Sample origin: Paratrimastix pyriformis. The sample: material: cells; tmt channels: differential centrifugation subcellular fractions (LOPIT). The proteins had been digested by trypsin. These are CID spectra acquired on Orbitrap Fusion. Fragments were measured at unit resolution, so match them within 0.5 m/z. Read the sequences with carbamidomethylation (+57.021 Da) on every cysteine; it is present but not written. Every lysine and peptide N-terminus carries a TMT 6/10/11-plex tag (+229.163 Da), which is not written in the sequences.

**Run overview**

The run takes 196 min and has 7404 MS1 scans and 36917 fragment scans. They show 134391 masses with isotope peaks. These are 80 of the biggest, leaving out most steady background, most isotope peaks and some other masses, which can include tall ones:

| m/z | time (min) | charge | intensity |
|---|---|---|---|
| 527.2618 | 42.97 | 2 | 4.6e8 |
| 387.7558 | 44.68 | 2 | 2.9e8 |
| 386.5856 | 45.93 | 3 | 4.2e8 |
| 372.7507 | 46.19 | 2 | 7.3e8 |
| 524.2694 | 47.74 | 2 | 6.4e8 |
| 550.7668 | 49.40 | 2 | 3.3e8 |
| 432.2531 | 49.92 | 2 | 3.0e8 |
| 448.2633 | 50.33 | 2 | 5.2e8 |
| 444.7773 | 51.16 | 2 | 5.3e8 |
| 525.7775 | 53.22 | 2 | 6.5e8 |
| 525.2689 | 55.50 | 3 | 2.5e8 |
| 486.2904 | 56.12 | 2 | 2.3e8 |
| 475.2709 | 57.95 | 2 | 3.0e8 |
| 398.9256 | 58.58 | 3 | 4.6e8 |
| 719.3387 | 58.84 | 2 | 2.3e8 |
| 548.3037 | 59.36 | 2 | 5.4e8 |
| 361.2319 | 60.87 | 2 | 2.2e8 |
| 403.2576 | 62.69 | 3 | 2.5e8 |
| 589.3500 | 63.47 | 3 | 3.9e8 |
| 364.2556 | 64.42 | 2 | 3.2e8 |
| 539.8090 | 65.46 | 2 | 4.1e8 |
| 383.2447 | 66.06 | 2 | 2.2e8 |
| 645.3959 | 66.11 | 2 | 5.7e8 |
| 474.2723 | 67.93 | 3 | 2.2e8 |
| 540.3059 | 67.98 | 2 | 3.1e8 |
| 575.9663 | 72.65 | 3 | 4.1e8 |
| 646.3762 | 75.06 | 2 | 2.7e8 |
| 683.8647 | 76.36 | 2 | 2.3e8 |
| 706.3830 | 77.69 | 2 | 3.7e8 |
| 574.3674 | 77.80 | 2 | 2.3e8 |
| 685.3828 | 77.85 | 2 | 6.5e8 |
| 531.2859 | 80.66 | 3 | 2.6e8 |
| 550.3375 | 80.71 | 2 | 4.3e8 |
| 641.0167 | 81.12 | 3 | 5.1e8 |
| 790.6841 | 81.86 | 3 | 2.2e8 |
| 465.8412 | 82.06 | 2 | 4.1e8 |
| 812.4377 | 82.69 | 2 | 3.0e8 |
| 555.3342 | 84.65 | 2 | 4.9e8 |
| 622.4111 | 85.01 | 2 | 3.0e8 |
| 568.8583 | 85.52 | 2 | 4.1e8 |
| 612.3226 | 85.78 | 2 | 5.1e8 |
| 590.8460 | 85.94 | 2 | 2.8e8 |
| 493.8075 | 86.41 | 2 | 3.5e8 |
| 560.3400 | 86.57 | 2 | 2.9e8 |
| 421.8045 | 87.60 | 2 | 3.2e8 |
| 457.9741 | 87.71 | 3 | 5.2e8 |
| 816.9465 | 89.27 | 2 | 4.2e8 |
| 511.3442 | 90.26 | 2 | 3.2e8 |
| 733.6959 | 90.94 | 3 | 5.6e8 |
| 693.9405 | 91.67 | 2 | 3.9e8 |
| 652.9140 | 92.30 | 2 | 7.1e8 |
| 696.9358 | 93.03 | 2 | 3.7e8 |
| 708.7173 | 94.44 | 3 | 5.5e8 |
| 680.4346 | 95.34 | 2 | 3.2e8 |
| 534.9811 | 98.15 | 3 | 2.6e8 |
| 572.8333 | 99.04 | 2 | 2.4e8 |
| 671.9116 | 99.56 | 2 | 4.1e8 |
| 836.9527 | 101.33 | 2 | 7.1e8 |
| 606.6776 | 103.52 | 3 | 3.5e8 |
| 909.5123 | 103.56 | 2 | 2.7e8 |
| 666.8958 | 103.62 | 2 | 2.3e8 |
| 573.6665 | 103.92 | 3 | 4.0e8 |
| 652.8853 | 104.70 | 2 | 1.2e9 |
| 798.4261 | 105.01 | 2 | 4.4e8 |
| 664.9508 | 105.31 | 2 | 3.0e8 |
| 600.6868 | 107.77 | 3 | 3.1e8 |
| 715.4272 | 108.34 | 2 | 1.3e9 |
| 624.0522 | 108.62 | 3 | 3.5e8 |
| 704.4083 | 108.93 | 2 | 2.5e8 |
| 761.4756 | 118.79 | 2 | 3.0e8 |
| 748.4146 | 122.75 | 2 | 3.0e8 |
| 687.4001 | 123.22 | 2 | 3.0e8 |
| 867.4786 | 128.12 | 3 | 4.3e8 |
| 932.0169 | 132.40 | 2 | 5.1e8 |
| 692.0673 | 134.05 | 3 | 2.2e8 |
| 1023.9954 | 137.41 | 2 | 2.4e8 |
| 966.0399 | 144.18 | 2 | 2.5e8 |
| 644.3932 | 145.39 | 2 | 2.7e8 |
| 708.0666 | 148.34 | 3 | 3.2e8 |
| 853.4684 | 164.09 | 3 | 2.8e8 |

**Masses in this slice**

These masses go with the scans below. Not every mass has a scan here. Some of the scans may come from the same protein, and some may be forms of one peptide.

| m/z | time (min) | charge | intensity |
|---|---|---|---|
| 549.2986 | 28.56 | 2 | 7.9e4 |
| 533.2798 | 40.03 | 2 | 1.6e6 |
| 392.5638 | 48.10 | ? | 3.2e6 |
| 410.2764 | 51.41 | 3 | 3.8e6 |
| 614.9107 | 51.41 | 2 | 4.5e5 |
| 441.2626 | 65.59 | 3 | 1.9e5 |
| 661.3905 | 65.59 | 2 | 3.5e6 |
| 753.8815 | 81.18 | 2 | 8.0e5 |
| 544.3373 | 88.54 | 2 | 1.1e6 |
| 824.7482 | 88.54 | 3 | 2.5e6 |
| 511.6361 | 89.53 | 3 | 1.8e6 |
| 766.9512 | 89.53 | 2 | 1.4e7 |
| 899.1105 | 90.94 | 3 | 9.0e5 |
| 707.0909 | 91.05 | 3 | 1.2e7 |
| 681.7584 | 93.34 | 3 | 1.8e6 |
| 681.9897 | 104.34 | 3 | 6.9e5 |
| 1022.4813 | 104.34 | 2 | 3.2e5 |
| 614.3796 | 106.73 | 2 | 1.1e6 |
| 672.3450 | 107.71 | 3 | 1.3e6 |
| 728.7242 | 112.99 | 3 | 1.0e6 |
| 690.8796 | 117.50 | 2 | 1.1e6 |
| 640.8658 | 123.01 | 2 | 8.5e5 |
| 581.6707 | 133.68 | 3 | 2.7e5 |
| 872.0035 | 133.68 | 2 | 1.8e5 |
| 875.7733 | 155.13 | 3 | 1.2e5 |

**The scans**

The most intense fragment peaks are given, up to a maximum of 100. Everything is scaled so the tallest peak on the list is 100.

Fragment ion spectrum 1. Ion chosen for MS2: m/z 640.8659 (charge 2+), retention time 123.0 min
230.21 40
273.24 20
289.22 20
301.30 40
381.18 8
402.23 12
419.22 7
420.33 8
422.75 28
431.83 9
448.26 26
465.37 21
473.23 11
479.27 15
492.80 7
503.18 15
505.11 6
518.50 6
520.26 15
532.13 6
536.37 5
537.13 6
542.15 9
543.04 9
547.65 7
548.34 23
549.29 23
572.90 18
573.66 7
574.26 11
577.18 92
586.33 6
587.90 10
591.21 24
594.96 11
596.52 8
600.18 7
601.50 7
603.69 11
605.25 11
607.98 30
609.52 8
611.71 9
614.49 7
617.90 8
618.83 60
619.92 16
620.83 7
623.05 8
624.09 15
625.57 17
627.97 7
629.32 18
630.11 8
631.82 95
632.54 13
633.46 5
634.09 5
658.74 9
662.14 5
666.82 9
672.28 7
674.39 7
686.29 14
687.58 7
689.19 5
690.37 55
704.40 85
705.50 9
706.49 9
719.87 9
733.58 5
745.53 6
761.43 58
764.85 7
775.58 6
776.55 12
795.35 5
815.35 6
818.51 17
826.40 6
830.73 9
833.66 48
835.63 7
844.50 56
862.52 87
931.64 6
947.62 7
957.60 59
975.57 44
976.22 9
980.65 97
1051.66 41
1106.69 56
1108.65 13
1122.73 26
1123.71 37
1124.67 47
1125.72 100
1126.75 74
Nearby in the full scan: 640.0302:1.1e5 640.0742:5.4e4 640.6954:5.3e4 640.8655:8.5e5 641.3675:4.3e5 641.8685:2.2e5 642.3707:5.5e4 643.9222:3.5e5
Ions assigned: 273.24 [a1+], 301.30 [b1+], 402.23 [y3-NH3+], 419.22 [y3+], 420.33 [a2+], 448.26 [b2+], 520.26 [y4+], 574.26 [y5-NH3+], 577.18 [b3+], 591.21 [y5+], 631.82 [p-H2O++], 672.28 [b4-H2O+], 690.37 [b4+], 704.40 [y6+], 705.50 [y6+ iso1], 761.43 [b5+], 815.35 [y7-H2O+], 833.66 [y7+], 844.50 [b6-H2O+], 862.52 [b6+], 947.62 [a7+], 957.60 [b7-H2O+], 975.57 [b7+], 980.65 [y8+], 1106.69 [b8+]
Match: AFELATLMR
Certainty: very high

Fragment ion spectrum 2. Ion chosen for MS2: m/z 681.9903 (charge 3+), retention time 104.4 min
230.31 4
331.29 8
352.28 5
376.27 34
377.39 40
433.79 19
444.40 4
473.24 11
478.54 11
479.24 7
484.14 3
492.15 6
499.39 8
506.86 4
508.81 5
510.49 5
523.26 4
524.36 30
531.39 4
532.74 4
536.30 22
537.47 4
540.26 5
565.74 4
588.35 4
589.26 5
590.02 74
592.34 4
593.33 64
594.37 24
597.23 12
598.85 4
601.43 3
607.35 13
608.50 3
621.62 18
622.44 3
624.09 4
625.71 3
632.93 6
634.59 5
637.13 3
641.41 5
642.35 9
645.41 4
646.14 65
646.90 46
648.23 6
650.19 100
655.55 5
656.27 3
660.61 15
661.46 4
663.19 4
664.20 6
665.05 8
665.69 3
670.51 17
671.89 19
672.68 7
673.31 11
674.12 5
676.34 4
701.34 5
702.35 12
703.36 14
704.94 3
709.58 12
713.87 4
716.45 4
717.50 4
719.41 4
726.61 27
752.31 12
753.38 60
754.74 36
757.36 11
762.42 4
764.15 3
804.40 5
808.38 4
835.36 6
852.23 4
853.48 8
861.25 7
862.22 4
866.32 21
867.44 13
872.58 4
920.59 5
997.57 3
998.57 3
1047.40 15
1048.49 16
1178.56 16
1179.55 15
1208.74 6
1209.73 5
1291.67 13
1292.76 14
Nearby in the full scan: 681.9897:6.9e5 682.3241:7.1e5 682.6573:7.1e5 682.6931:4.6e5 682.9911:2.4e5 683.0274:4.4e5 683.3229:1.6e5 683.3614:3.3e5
Ions assigned: 331.29 [b1+], 376.27 [y1+], 377.39 [y4++], 433.79 [y5++], 499.39 [y6++], 524.36 [b7++], 536.30 [y2+], 537.47 [y2+ iso1], 590.02 [b8++], 592.34 [y7++], 593.33 [y3+], 594.37 [y3+ iso1], 646.14 [b9++], 701.34 [b5+], 726.61 [b10++], 753.38 [y4+], 754.74 [b11++], 866.32 [y5+], 867.44 [y5+ iso1], 997.57 [y6+], 1047.40 [b7+], 1178.56 [b8+], 1179.55 [b8+ iso1], 1291.67 [b9+]
Match: TPTGDCWMLCGCK
Certainty: very high

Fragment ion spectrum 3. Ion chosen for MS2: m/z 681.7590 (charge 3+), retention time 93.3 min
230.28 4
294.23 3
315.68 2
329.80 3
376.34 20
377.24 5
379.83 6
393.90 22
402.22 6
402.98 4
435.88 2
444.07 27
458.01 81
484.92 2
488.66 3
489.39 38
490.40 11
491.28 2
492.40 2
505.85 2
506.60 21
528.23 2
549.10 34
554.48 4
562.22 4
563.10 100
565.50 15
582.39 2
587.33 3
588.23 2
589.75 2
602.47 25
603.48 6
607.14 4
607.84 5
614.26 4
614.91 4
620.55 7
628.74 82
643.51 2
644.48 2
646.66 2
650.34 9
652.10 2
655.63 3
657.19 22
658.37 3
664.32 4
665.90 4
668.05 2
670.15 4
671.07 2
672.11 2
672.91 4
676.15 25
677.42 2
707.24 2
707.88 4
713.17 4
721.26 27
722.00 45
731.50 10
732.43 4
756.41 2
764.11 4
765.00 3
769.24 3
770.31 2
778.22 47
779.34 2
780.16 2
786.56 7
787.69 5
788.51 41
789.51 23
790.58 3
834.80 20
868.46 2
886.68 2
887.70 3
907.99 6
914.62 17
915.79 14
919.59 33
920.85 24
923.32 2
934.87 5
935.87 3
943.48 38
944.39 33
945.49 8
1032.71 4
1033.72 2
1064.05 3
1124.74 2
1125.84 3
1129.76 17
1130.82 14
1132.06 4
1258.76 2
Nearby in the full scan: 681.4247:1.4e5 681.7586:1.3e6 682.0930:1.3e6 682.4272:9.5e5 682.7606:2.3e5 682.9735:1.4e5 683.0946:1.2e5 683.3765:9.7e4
Ions assigned: 294.23 [b1++], 329.80 [b2++], 376.34 [y1+], 377.24 [y1+ iso1], 393.90 [b3++], 458.01 [b4++], 489.39 [y2+], 490.40 [y2+ iso1], 506.60 [b5++], 563.10 [b6++], 565.50 [y8++], 602.47 [y3+], 603.48 [y3+ iso1], 628.74 [b7++], 657.19 [b8++], 676.15 [p-H2O+++], 721.26 [b9++], 731.50 [y4+], 732.43 [y4+ iso1], 778.22 [b10++], 786.56 [b3+], 787.69 [b3+ iso1], 788.51 [y5+], 789.51 [y5+ iso1], 834.80 [b11++], 914.62 [b4+], 919.59 [y6+], 1032.71 [y7+], 1033.72 [y7+ iso1], 1124.74 [b6+], 1129.76 [y8+], 1130.82 [y8+ iso1]
Match: KAQQPIMGEILK
Certainty: very high

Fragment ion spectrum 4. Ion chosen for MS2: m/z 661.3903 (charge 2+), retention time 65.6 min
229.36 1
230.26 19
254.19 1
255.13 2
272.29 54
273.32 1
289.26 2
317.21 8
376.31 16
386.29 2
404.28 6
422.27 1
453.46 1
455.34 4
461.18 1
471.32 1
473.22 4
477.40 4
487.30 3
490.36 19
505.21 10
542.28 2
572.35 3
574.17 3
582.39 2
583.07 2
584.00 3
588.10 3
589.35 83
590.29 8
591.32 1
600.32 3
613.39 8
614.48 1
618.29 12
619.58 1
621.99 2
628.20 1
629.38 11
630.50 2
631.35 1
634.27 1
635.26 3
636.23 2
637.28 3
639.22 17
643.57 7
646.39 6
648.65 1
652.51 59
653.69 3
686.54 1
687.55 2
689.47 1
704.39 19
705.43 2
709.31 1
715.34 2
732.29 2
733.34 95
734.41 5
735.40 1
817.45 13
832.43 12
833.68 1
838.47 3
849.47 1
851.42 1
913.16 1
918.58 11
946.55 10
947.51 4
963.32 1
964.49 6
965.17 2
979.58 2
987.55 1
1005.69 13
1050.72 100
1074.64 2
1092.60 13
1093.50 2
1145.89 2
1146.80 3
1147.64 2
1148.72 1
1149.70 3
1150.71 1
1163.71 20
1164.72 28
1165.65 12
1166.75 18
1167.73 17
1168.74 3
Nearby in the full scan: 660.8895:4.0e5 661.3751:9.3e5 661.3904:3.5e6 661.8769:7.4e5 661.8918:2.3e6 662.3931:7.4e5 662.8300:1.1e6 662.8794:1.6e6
Ions assigned: 289.26 [a1+], 317.21 [b1+], 376.31 [y1+ or a2+], 404.28 [b2+], 473.22 [y2-NH3+], 477.40 [a3+], 487.30 [b3-H2O+], 490.36 [y2+], 505.21 [b3+], 572.35 [y3-NH3+], 589.35 [y3+], 590.29 [y3+ iso1], 600.32 [b4-H2O+], 618.29 [b4+], 652.51 [p-H2O++], 704.39 [y4+], 705.43 [y4+ iso1], 715.34 [b5-H2O+], 733.34 [b5+], 734.41 [b5+ iso1], 817.45 [y5+], 832.43 [b6+], 918.58 [y6+], 946.55 [b7+], 947.51 [b7+ iso1], 1005.69 [y7+]
Match: SSTLDVNK
Certainty: very high

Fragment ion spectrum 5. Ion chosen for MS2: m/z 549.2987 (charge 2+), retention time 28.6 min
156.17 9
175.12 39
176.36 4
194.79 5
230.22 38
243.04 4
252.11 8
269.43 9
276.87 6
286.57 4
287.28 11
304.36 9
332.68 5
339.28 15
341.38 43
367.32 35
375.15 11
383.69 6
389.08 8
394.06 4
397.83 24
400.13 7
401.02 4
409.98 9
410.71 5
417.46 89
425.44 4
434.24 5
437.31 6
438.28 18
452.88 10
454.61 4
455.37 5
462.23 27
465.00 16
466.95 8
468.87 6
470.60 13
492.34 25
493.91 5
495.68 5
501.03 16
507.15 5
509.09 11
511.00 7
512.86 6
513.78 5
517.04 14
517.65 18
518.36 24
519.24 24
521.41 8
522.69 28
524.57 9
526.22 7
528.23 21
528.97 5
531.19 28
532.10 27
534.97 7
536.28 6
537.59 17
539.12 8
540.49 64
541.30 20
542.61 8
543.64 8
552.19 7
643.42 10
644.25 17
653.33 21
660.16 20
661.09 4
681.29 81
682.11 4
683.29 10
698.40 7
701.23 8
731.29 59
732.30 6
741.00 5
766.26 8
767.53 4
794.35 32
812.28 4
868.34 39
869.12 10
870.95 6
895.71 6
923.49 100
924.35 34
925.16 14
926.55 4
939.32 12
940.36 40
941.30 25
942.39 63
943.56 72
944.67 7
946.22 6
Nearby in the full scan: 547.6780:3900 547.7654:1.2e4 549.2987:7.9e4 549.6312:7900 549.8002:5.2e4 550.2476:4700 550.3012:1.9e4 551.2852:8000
Ions assigned: 175.12 [y1+], 304.36 [y2+], 339.28 [a1+], 341.38 [b4++], 367.32 [b1+], 400.13 [y3-NH3+], 417.46 [y3+], 438.28 [b2+], 528.23 [y4-H2O+], 540.49 [p-H2O++], 552.19 [b3+], 660.16 [y5+], 661.09 [y5+ iso1], 681.29 [b4+], 682.11 [b4+ iso1], 731.29 [y6+], 732.30 [y6+ iso1], 794.35 [b5+], 923.49 [b6+], 924.35 [b6+ iso1]
Match: HANELER
Certainty: moderate

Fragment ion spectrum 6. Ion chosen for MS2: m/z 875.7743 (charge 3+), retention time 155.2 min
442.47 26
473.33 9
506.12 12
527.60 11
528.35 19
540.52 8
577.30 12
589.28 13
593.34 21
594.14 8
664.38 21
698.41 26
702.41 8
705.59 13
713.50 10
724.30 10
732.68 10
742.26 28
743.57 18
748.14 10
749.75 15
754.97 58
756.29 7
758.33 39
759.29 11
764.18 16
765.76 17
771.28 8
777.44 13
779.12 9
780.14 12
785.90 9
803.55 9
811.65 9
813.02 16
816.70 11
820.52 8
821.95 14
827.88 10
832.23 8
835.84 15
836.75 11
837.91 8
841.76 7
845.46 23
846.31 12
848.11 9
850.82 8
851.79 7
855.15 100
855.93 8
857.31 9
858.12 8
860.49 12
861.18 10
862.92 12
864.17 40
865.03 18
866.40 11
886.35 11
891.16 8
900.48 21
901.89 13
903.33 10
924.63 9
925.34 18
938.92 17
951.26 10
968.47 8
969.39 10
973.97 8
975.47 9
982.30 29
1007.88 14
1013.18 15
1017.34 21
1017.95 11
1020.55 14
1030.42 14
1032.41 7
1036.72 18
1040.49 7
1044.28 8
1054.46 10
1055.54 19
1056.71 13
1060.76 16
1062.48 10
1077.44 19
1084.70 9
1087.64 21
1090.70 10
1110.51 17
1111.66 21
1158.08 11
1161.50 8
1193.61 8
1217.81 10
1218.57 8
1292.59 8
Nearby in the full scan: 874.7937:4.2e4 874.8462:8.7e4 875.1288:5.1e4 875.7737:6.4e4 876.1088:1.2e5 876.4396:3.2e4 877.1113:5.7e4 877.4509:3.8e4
Ions assigned: 506.12 [y4+], 528.35 [b3+], 593.34 [y5+], 664.38 [y6+], 758.33 [b13++], 777.44 [y7+ or y14++], 900.48 [b7+], 1040.49 [y20-H2O++], 1060.76 [b19++], 1110.51 [y10+], 1161.50 [b21++]
Match: QVATISAN(+0.98)GDTNIGEFIASAMER
Certainty: high
Other candidates: QVATISANGDTN(+0.98)IGEFIASAMER [very low]

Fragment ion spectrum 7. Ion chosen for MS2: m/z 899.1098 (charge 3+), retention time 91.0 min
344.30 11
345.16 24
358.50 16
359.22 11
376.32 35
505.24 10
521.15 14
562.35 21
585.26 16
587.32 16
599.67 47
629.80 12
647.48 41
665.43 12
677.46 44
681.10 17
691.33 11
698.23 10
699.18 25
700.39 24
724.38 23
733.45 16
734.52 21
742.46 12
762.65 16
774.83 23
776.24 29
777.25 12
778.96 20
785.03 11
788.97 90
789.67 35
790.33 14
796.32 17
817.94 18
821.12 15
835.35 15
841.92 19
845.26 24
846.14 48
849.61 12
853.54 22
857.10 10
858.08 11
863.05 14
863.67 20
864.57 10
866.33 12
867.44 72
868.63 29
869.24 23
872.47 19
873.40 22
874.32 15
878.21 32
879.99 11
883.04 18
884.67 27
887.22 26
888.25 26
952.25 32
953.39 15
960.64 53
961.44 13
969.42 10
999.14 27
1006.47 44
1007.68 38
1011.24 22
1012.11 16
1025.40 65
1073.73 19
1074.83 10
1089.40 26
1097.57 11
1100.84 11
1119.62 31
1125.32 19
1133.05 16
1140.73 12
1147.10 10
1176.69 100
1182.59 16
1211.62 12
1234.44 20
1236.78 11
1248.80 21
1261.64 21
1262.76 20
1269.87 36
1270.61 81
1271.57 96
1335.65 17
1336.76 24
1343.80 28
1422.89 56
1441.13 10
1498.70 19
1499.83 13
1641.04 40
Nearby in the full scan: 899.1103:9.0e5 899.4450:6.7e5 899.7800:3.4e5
Ions assigned: 345.16 [b1+], 599.67 [b10++], 647.48 [y5+], 681.10 [b11++], 724.38 [b12++], 776.24 [y6+], 777.25 [y6+ iso1], 788.97 [b13++], 853.54 [b7-NH3+], 960.64 [b16++], 969.42 [b8+], 1006.47 [y8+], 1025.40 [b17++], 1089.40 [b18++], 1119.62 [y9+], 1133.05 [y20++], 1248.80 [y10+], 1335.65 [y11+], 1498.70 [y12+], 1499.83 [y12+ iso1]
Match: DSAGRPGVVEYSEITEEQACLR
Certainty: very high

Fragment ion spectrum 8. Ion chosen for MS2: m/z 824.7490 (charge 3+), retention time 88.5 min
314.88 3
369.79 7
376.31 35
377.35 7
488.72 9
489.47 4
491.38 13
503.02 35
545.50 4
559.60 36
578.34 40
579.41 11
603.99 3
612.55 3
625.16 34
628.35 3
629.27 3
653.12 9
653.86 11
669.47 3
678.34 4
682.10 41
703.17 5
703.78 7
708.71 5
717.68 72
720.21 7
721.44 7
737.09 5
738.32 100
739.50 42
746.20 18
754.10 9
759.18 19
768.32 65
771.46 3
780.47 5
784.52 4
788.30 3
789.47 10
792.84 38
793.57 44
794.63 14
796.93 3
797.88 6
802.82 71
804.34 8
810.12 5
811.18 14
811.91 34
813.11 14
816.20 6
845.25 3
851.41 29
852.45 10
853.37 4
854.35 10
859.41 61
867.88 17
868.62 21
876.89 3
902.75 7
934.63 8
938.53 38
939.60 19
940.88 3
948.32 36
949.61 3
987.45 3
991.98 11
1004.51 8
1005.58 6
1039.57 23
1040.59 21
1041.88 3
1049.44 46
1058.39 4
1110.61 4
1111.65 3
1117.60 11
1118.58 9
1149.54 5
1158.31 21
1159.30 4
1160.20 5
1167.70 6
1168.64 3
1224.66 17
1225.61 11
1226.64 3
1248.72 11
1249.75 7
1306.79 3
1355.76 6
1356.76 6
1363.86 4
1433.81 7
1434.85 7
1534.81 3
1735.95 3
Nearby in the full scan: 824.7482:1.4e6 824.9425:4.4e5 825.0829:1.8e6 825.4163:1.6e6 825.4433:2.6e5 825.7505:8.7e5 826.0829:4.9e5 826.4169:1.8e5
Ions assigned: 314.88 [b3++], 369.79 [y4++], 376.31 [y1+], 377.35 [y1+ iso1], 491.38 [y2+], 503.02 [b6++], 559.60 [b7++], 578.34 [y3+], 579.41 [y3+ iso1], 625.16 [b8++], 628.35 [b3+], 653.12 [b9++], 678.34 [y11++], 682.10 [b10++], 717.68 [b11++], 738.32 [y4+], 739.50 [y4+ iso1], 759.18 [b12-H2O++], 768.32 [b12++], 811.18 [b13++], 851.41 [y5+], 852.45 [y5+ iso1], 859.41 [b14-H2O++ or b14-NH3++], 867.88 [b14++], 938.53 [y6+], 939.60 [y6+ iso1], 948.32 [b15++], 1004.51 [b6+], 1005.58 [b6+ iso1], 1039.57 [y7+], 1049.44 [b17++], 1110.61 [y8+], 1111.65 [y8+ iso1], 1117.60 [b7+], 1118.58 [b7+ iso1], 1149.54 [y9-H2O+], 1167.70 [y9+], 1168.64 [y9+ iso1], 1224.66 [y10+], 1225.61 [y10+ iso1], 1248.72 [b8+], 1249.75 [b8+ iso1], 1355.76 [y11+], 1356.76 [y11+ iso1], 1433.81 [b11+], 1434.85 [b11+ iso1], 1534.81 [b12+]
Match: RLESCEIMGGATSICSDK
Certainty: very high

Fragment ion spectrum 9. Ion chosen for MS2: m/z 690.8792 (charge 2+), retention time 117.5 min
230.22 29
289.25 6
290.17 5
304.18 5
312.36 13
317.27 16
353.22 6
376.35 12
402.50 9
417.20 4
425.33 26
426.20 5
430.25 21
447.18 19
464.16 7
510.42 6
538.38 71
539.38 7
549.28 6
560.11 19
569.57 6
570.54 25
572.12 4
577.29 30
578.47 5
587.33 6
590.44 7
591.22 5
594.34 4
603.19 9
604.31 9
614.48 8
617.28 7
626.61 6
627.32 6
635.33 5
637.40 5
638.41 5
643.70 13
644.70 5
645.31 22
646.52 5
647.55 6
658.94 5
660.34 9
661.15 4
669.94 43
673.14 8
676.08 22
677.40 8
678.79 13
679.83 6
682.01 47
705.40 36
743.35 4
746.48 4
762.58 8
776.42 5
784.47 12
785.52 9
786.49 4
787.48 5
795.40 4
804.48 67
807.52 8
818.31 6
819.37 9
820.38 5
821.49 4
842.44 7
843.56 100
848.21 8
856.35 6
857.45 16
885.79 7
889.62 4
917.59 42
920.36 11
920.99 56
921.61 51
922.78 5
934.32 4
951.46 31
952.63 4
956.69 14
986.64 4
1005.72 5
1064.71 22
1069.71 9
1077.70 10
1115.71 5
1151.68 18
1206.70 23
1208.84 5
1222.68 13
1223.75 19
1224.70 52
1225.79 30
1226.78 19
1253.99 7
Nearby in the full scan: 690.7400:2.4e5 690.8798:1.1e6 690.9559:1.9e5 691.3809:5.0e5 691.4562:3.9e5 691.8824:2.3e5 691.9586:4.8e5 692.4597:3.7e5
Ions assigned: 304.18 [y2+], 317.27 [b1+], 430.25 [b2+], 447.18 [y3-NH3+], 464.16 [y3+], 549.28 [a3+], 577.29 [y4+], 578.47 [y4+ iso1], 677.40 [a4+], 682.01 [p-H2O++], 705.40 [b4+], 787.48 [b5-NH3+], 804.48 [y6+ or b5+], 917.59 [b6+], 951.46 [y7+], 952.63 [y7+ iso1], 1077.70 [b7+], 1206.70 [b8+]
Match: SLFQVLCER
Certainty: very high

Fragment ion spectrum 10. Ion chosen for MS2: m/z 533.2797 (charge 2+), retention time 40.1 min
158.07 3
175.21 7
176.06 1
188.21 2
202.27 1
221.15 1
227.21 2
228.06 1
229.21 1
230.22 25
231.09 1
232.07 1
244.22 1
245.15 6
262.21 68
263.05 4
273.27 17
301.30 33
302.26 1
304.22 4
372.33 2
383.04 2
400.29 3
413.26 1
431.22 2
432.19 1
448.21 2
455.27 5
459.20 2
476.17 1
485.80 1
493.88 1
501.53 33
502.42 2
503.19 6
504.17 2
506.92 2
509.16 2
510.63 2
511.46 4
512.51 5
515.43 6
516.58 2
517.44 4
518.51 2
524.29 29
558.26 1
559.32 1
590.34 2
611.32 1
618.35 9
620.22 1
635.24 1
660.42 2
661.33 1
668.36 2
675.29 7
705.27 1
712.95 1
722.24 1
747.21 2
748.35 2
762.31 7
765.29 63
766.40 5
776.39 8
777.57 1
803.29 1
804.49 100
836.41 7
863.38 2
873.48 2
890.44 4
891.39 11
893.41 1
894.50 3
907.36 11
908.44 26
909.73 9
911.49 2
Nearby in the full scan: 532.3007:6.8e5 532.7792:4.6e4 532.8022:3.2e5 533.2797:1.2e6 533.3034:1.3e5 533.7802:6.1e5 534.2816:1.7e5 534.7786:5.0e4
Ions assigned: 158.07 [y1-NH3+], 175.21 [y1+], 245.15 [y2-NH3+], 262.21 [y2+], 273.27 [a1+], 301.30 [b1+], 455.27 [b3+], 524.29 [p-H2O++], 618.35 [b4+], 675.29 [b5+], 748.35 [y7-NH3+], 765.29 [y7+], 766.40 [y7+ iso1], 776.39 [a6+], 804.49 [b6+], 873.48 [b7-H2O+], 891.39 [b7+]
Match: APGYGESR
Certainty: very high

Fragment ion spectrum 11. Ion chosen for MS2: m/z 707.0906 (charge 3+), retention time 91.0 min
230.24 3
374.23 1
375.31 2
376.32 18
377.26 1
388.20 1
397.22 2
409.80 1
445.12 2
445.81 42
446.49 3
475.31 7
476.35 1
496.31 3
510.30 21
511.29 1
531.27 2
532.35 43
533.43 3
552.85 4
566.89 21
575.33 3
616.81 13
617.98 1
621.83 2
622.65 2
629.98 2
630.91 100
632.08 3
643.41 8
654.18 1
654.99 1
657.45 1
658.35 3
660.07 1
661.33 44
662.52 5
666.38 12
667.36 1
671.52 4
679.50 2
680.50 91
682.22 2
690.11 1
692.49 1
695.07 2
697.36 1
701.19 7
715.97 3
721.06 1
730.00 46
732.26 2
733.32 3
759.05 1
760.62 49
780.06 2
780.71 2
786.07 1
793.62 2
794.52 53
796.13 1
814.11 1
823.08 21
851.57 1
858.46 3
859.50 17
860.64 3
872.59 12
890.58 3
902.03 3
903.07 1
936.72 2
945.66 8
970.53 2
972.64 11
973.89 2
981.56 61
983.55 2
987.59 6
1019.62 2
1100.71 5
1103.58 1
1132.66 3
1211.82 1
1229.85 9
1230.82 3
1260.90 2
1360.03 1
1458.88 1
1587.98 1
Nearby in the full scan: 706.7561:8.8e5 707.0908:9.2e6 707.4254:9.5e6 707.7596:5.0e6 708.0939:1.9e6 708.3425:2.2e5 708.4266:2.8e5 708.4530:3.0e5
Ions assigned: 376.32 [y1+], 377.26 [y1+ iso1], 445.81 [b4++], 475.31 [y2+], 476.35 [y2+ iso1], 510.30 [b5++], 532.35 [y3+], 533.43 [y3+ iso1], 566.89 [b6++], 621.83 [b7-H2O++], 630.91 [b7++], 643.41 [y4-H2O+], 661.33 [y4+], 662.52 [y4+ iso1], 671.52 [b8-H2O++], 680.50 [b8++], 701.19 [p-H2O+++], 730.00 [b9++], 760.62 [y5+], 794.52 [b10++], 823.08 [b11++], 859.50 [y6+], 860.64 [y6+ iso1], 872.59 [b12++ or b4-H2O+], 890.58 [b4+], 902.03 [y12++], 987.59 [y7+], 1019.62 [b5+], 1100.71 [y8+], 1132.66 [b6+], 1229.85 [y9+], 1230.82 [y9+ iso1], 1260.90 [b7+], 1458.88 [b9+]
Match: STKDELQVVEGVK
Certainty: very high

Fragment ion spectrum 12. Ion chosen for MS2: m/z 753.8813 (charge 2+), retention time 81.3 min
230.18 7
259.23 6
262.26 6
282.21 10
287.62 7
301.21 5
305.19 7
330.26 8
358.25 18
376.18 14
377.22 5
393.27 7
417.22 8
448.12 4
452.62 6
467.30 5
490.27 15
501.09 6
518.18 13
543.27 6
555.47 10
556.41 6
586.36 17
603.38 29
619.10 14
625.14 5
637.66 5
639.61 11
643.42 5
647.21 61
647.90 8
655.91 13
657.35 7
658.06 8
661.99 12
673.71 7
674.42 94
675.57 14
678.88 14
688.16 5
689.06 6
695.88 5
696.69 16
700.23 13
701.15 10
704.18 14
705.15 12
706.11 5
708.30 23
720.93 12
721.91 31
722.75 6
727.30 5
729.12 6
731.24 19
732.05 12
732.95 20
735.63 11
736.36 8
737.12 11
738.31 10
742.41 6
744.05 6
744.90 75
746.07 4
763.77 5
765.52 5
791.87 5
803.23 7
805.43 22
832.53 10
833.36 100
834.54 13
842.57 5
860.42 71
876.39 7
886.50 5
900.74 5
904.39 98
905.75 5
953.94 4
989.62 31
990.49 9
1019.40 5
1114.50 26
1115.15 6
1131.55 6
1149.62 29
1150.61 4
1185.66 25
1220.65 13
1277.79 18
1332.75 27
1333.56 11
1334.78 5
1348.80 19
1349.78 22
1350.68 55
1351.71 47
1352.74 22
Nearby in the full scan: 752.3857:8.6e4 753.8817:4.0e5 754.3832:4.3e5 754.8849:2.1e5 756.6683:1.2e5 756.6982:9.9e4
Ions assigned: 259.23 [a1+], 305.19 [y2-NH3+], 330.26 [a2+], 358.25 [b2+], 376.18 [y3-NH3+], 377.22 [y3-NH3+ iso1], 393.27 [y3+], 490.27 [a3+], 518.18 [b3+], 586.36 [y5-NH3+], 603.38 [y5+], 647.21 [b4+], 657.35 [y6-NH3+], 674.42 [y6+], 675.57 [y6+ iso1], 704.18 [b5+], 744.90 [p-H2O++], 805.43 [a6+], 833.36 [b6+], 834.54 [b6+ iso1], 842.57 [y8-H2O+], 860.42 [y8+], 876.39 [a7+], 886.50 [b7-H2O+], 904.39 [b7+], 989.62 [y9+], 990.49 [y9+ iso1], 1114.50 [b9+], 1131.55 [y10-H2O+], 1149.62 [y10+], 1150.61 [y10+ iso1], 1185.66 [b10+], 1220.65 [y11+], 1332.75 [b11+], 1333.56 [b11+ iso1]
Match: GACEGEAPLAFR
Certainty: very high

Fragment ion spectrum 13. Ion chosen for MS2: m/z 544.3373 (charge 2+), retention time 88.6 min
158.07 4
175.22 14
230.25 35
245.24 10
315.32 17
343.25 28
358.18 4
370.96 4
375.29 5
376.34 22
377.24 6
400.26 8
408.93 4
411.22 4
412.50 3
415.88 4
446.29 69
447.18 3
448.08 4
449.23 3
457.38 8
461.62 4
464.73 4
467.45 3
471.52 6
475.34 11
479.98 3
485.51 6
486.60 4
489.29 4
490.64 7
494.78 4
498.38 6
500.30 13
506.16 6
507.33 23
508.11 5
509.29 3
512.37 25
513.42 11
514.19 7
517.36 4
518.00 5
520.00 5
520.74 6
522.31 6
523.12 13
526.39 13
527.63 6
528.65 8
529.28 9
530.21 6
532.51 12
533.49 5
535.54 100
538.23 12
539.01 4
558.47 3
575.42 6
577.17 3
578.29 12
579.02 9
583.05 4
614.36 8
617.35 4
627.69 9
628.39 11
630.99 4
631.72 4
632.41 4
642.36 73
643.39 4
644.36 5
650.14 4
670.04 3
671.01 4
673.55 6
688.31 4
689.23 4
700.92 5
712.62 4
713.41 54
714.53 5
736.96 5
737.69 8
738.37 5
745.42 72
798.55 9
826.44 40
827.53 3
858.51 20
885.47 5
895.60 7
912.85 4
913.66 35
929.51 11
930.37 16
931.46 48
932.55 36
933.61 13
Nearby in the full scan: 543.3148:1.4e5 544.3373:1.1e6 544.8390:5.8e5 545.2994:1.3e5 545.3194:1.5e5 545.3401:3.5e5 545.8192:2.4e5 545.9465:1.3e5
Ions assigned: 158.07 [y1-NH3+], 175.22 [y1+], 315.32 [a1+], 343.25 [b1+], 358.18 [y3-NH3+], 375.29 [y3+], 400.26 [b2+], 446.29 [y4+], 447.18 [y4+ iso1], 535.54 [p-H2O++], 642.36 [b4+], 643.39 [b4+ iso1], 688.31 [y6+], 713.41 [b5+], 714.53 [b5+ iso1], 745.42 [y7+], 798.55 [a6+], 826.44 [b6+], 827.53 [b6+ iso1], 895.60 [b7-H2O+], 913.66 [b7+]
Match: IGLEAISR
Certainty: very high

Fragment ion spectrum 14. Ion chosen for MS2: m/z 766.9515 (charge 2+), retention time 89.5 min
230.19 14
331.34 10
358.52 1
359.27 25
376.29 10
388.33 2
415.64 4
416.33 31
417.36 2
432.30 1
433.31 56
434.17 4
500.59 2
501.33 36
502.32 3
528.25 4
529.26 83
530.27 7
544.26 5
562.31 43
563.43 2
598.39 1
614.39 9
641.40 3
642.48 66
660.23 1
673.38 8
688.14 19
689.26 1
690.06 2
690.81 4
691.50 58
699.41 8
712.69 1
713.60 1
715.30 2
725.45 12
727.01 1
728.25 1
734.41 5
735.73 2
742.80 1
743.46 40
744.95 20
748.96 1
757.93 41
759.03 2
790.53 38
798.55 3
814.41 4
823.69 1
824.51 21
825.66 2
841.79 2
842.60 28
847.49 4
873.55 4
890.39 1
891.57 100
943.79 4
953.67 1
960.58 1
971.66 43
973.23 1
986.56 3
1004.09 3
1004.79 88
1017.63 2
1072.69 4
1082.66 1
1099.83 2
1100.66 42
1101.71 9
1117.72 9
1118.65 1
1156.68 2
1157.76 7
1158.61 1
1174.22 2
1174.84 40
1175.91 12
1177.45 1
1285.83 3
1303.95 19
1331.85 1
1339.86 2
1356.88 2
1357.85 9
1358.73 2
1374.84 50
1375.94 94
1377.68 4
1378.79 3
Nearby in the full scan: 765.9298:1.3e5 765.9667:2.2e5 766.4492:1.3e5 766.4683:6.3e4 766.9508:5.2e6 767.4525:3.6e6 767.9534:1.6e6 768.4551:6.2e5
Ions assigned: 331.34 [a1+], 359.27 [b1+], 376.29 [y1+], 416.33 [b2+], 417.36 [b2+ iso1], 433.31 [y2+], 434.17 [y2+ iso1], 501.33 [a3+], 529.26 [b3+], 530.27 [b3+ iso1], 562.31 [y3+], 563.43 [y3+ iso1], 614.39 [a4+], 642.48 [b4+], 673.38 [y4-H2O+], 691.50 [y4+], 725.45 [b5-H2O+], 743.46 [b5+], 757.93 [p-H2O++], 790.53 [y5+], 824.51 [b6-H2O+], 825.66 [b6-H2O+ iso1], 842.60 [b6+], 873.55 [y6-H2O+], 891.57 [y6+], 971.66 [b7+], 986.56 [y7-H2O+], 1004.79 [y7+], 1072.69 [a8+], 1100.66 [b8+], 1101.71 [b8+ iso1], 1117.72 [y8+], 1118.65 [y8+ iso1], 1174.84 [y9+], 1175.91 [y9+ iso1]
Match: EGIITVEEGK
Certainty: very high

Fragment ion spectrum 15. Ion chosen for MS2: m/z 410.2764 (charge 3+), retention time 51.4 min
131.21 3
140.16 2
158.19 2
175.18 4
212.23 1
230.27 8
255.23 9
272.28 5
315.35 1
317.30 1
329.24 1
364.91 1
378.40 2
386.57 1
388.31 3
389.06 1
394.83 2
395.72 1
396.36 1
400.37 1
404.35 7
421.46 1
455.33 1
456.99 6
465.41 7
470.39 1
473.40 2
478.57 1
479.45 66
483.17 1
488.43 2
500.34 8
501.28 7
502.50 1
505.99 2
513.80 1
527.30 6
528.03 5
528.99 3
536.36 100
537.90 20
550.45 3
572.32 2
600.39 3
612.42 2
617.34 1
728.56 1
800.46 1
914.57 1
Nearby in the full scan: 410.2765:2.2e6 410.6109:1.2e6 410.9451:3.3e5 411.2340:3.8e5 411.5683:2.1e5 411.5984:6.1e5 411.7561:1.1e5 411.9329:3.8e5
Ions assigned: 158.19 [y1-NH3+], 175.18 [y1+], 255.23 [y2-NH3+], 272.28 [y2+], 388.31 [b2+], 404.35 [p-H2O+++], 456.99 [y6++], 479.45 [b5++], 528.03 [b6++], 600.39 [b4+]
Match: SALVKPR
Certainty: very high

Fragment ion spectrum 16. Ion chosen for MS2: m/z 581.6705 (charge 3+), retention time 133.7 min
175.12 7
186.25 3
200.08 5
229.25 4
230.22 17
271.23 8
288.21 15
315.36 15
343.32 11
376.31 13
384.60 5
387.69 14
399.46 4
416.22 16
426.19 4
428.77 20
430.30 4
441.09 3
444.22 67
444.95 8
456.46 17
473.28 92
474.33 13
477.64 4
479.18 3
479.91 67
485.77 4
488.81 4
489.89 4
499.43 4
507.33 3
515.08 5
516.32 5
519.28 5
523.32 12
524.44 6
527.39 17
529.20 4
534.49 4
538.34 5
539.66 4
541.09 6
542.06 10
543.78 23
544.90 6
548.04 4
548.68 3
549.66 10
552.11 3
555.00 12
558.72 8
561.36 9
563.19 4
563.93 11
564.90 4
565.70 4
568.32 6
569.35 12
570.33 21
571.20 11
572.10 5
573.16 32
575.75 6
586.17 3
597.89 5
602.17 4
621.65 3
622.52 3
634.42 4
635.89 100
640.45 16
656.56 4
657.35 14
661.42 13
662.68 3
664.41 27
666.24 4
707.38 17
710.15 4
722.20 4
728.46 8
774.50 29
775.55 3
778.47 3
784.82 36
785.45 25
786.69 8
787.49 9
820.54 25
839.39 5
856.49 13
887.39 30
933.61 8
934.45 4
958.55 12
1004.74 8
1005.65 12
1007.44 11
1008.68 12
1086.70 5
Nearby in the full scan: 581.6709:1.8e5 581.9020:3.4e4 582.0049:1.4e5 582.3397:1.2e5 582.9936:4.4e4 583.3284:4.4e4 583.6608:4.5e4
Ions assigned: 175.12 [y1+], 288.21 [y2+], 416.22 [y3+], 428.77 [y8++], 444.22 [b7++], 473.28 [y4+], 474.33 [y4+ iso1], 479.91 [b8++], 542.06 [y10++], 543.78 [b9++], 568.32 [y5-H2O+], 569.35 [y5-NH3+], 570.33 [b10-H2O++], 635.89 [b11++], 657.35 [y6+], 661.42 [b5+], 664.41 [b12++], 728.46 [b13++], 774.50 [b6+], 775.55 [b6+ iso1], 784.82 [b14++], 785.45 [y7+], 856.49 [y8+], 887.39 [b7+], 958.55 [b8+], 1086.70 [b9+]
Match: SGGTELIAQALGQLR
Certainty: very high

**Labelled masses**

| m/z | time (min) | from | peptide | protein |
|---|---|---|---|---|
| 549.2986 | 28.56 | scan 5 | HANELER (uncertain) | histone acetyltransferase (A0ABQ8UGN5), if the peptide is right |
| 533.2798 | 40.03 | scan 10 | APGYGESR | Chaperonin 60 (B0F464) |
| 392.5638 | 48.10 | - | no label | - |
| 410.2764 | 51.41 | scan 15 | SALVKPR | Ion-transporting P-type ATPase (A0ABQ8UIY2) |
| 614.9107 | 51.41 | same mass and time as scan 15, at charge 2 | SALVKPR | Ion-transporting P-type ATPase (A0ABQ8UIY2) |
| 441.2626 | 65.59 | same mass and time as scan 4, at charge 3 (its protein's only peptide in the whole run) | SSTLDVNK | 2-phosphoglycerate kinase (A0ABQ8UCX0) (rests on one peptide) |
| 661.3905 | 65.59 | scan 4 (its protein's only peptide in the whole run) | SSTLDVNK | 2-phosphoglycerate kinase (A0ABQ8UCX0) (rests on one peptide) |
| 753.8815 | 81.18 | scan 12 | GACEGEAPLAFR | histone acetyltransferase (A0ABQ8UGN5) |
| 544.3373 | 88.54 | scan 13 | IGLEAISR | histone acetyltransferase (A0ABQ8UGN5) |
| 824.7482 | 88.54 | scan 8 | RLESCEIMGGATSICSDK | Ion-transporting P-type ATPase (A0ABQ8UIY2) |
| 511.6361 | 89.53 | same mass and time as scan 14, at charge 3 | EGIITVEEGK | Chaperonin 60 (B0F464) |
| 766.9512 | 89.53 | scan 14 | EGIITVEEGK | Chaperonin 60 (B0F464) |
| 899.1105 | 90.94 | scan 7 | DSAGRPGVVEYSEITEEQACLR | histone acetyltransferase (A0ABQ8UGN5) |
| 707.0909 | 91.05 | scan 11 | STKDELQVVEGVK | Chaperonin 60 (B0F464) |
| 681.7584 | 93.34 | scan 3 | KAQQPIMGEILK | Ion-transporting P-type ATPase (A0ABQ8UIY2) |
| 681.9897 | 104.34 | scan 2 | TPTGDCWMLCGCK | Ion-transporting P-type ATPase (A0ABQ8UIY2) |
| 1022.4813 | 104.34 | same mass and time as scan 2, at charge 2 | TPTGDCWMLCGCK | Ion-transporting P-type ATPase (A0ABQ8UIY2) |
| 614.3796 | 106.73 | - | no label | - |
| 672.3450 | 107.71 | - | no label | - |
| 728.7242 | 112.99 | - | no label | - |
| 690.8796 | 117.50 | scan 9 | SLFQVLCER | histone acetyltransferase (A0ABQ8UGN5) |
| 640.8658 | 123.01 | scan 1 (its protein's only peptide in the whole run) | AFELATLMR | Cap-specific mRNA (nucleoside-2'-O-)-methyltransferase 2 (A0ABQ8UHI6) (rests on one peptide) |
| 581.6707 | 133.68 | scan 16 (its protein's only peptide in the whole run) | SGGTELIAQALGQLR | Uncharacterized protein (A0ABQ8U766) (rests on one peptide) |
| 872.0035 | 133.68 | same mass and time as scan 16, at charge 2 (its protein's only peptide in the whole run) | SGGTELIAQALGQLR | Uncharacterized protein (A0ABQ8U766) (rests on one peptide) |
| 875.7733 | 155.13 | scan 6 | QVATISAN(+0.98)GDTNIGEFIASAMER (site uncertain) | Chaperonin 60 (B0F464) |

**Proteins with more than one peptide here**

- Scans 2, 3, 8 and 15: 4 peptides of Ion-transporting P-type ATPase (PAPYR_5948, A0ABQ8UIY2). These scans cover residues 239-251, 275-281, 376-393 and 451-462 of its 1211 residues.
- Scans 6, 10, 11 and 14: 4 peptides of Chaperonin 60 (PAPYR_10635, B0F464). These scans cover residues 161-183, 187-209 and 294-301 of its 561 residues.
- Scans 7, 9, 12 and 13: 4 peptides of histone acetyltransferase (PAPYR_7784, A0ABQ8UGN5). These scans cover residues 64-71, 105-113, 263-284 and 290-301 of its 1547 residues. Scan 5 may belong here too.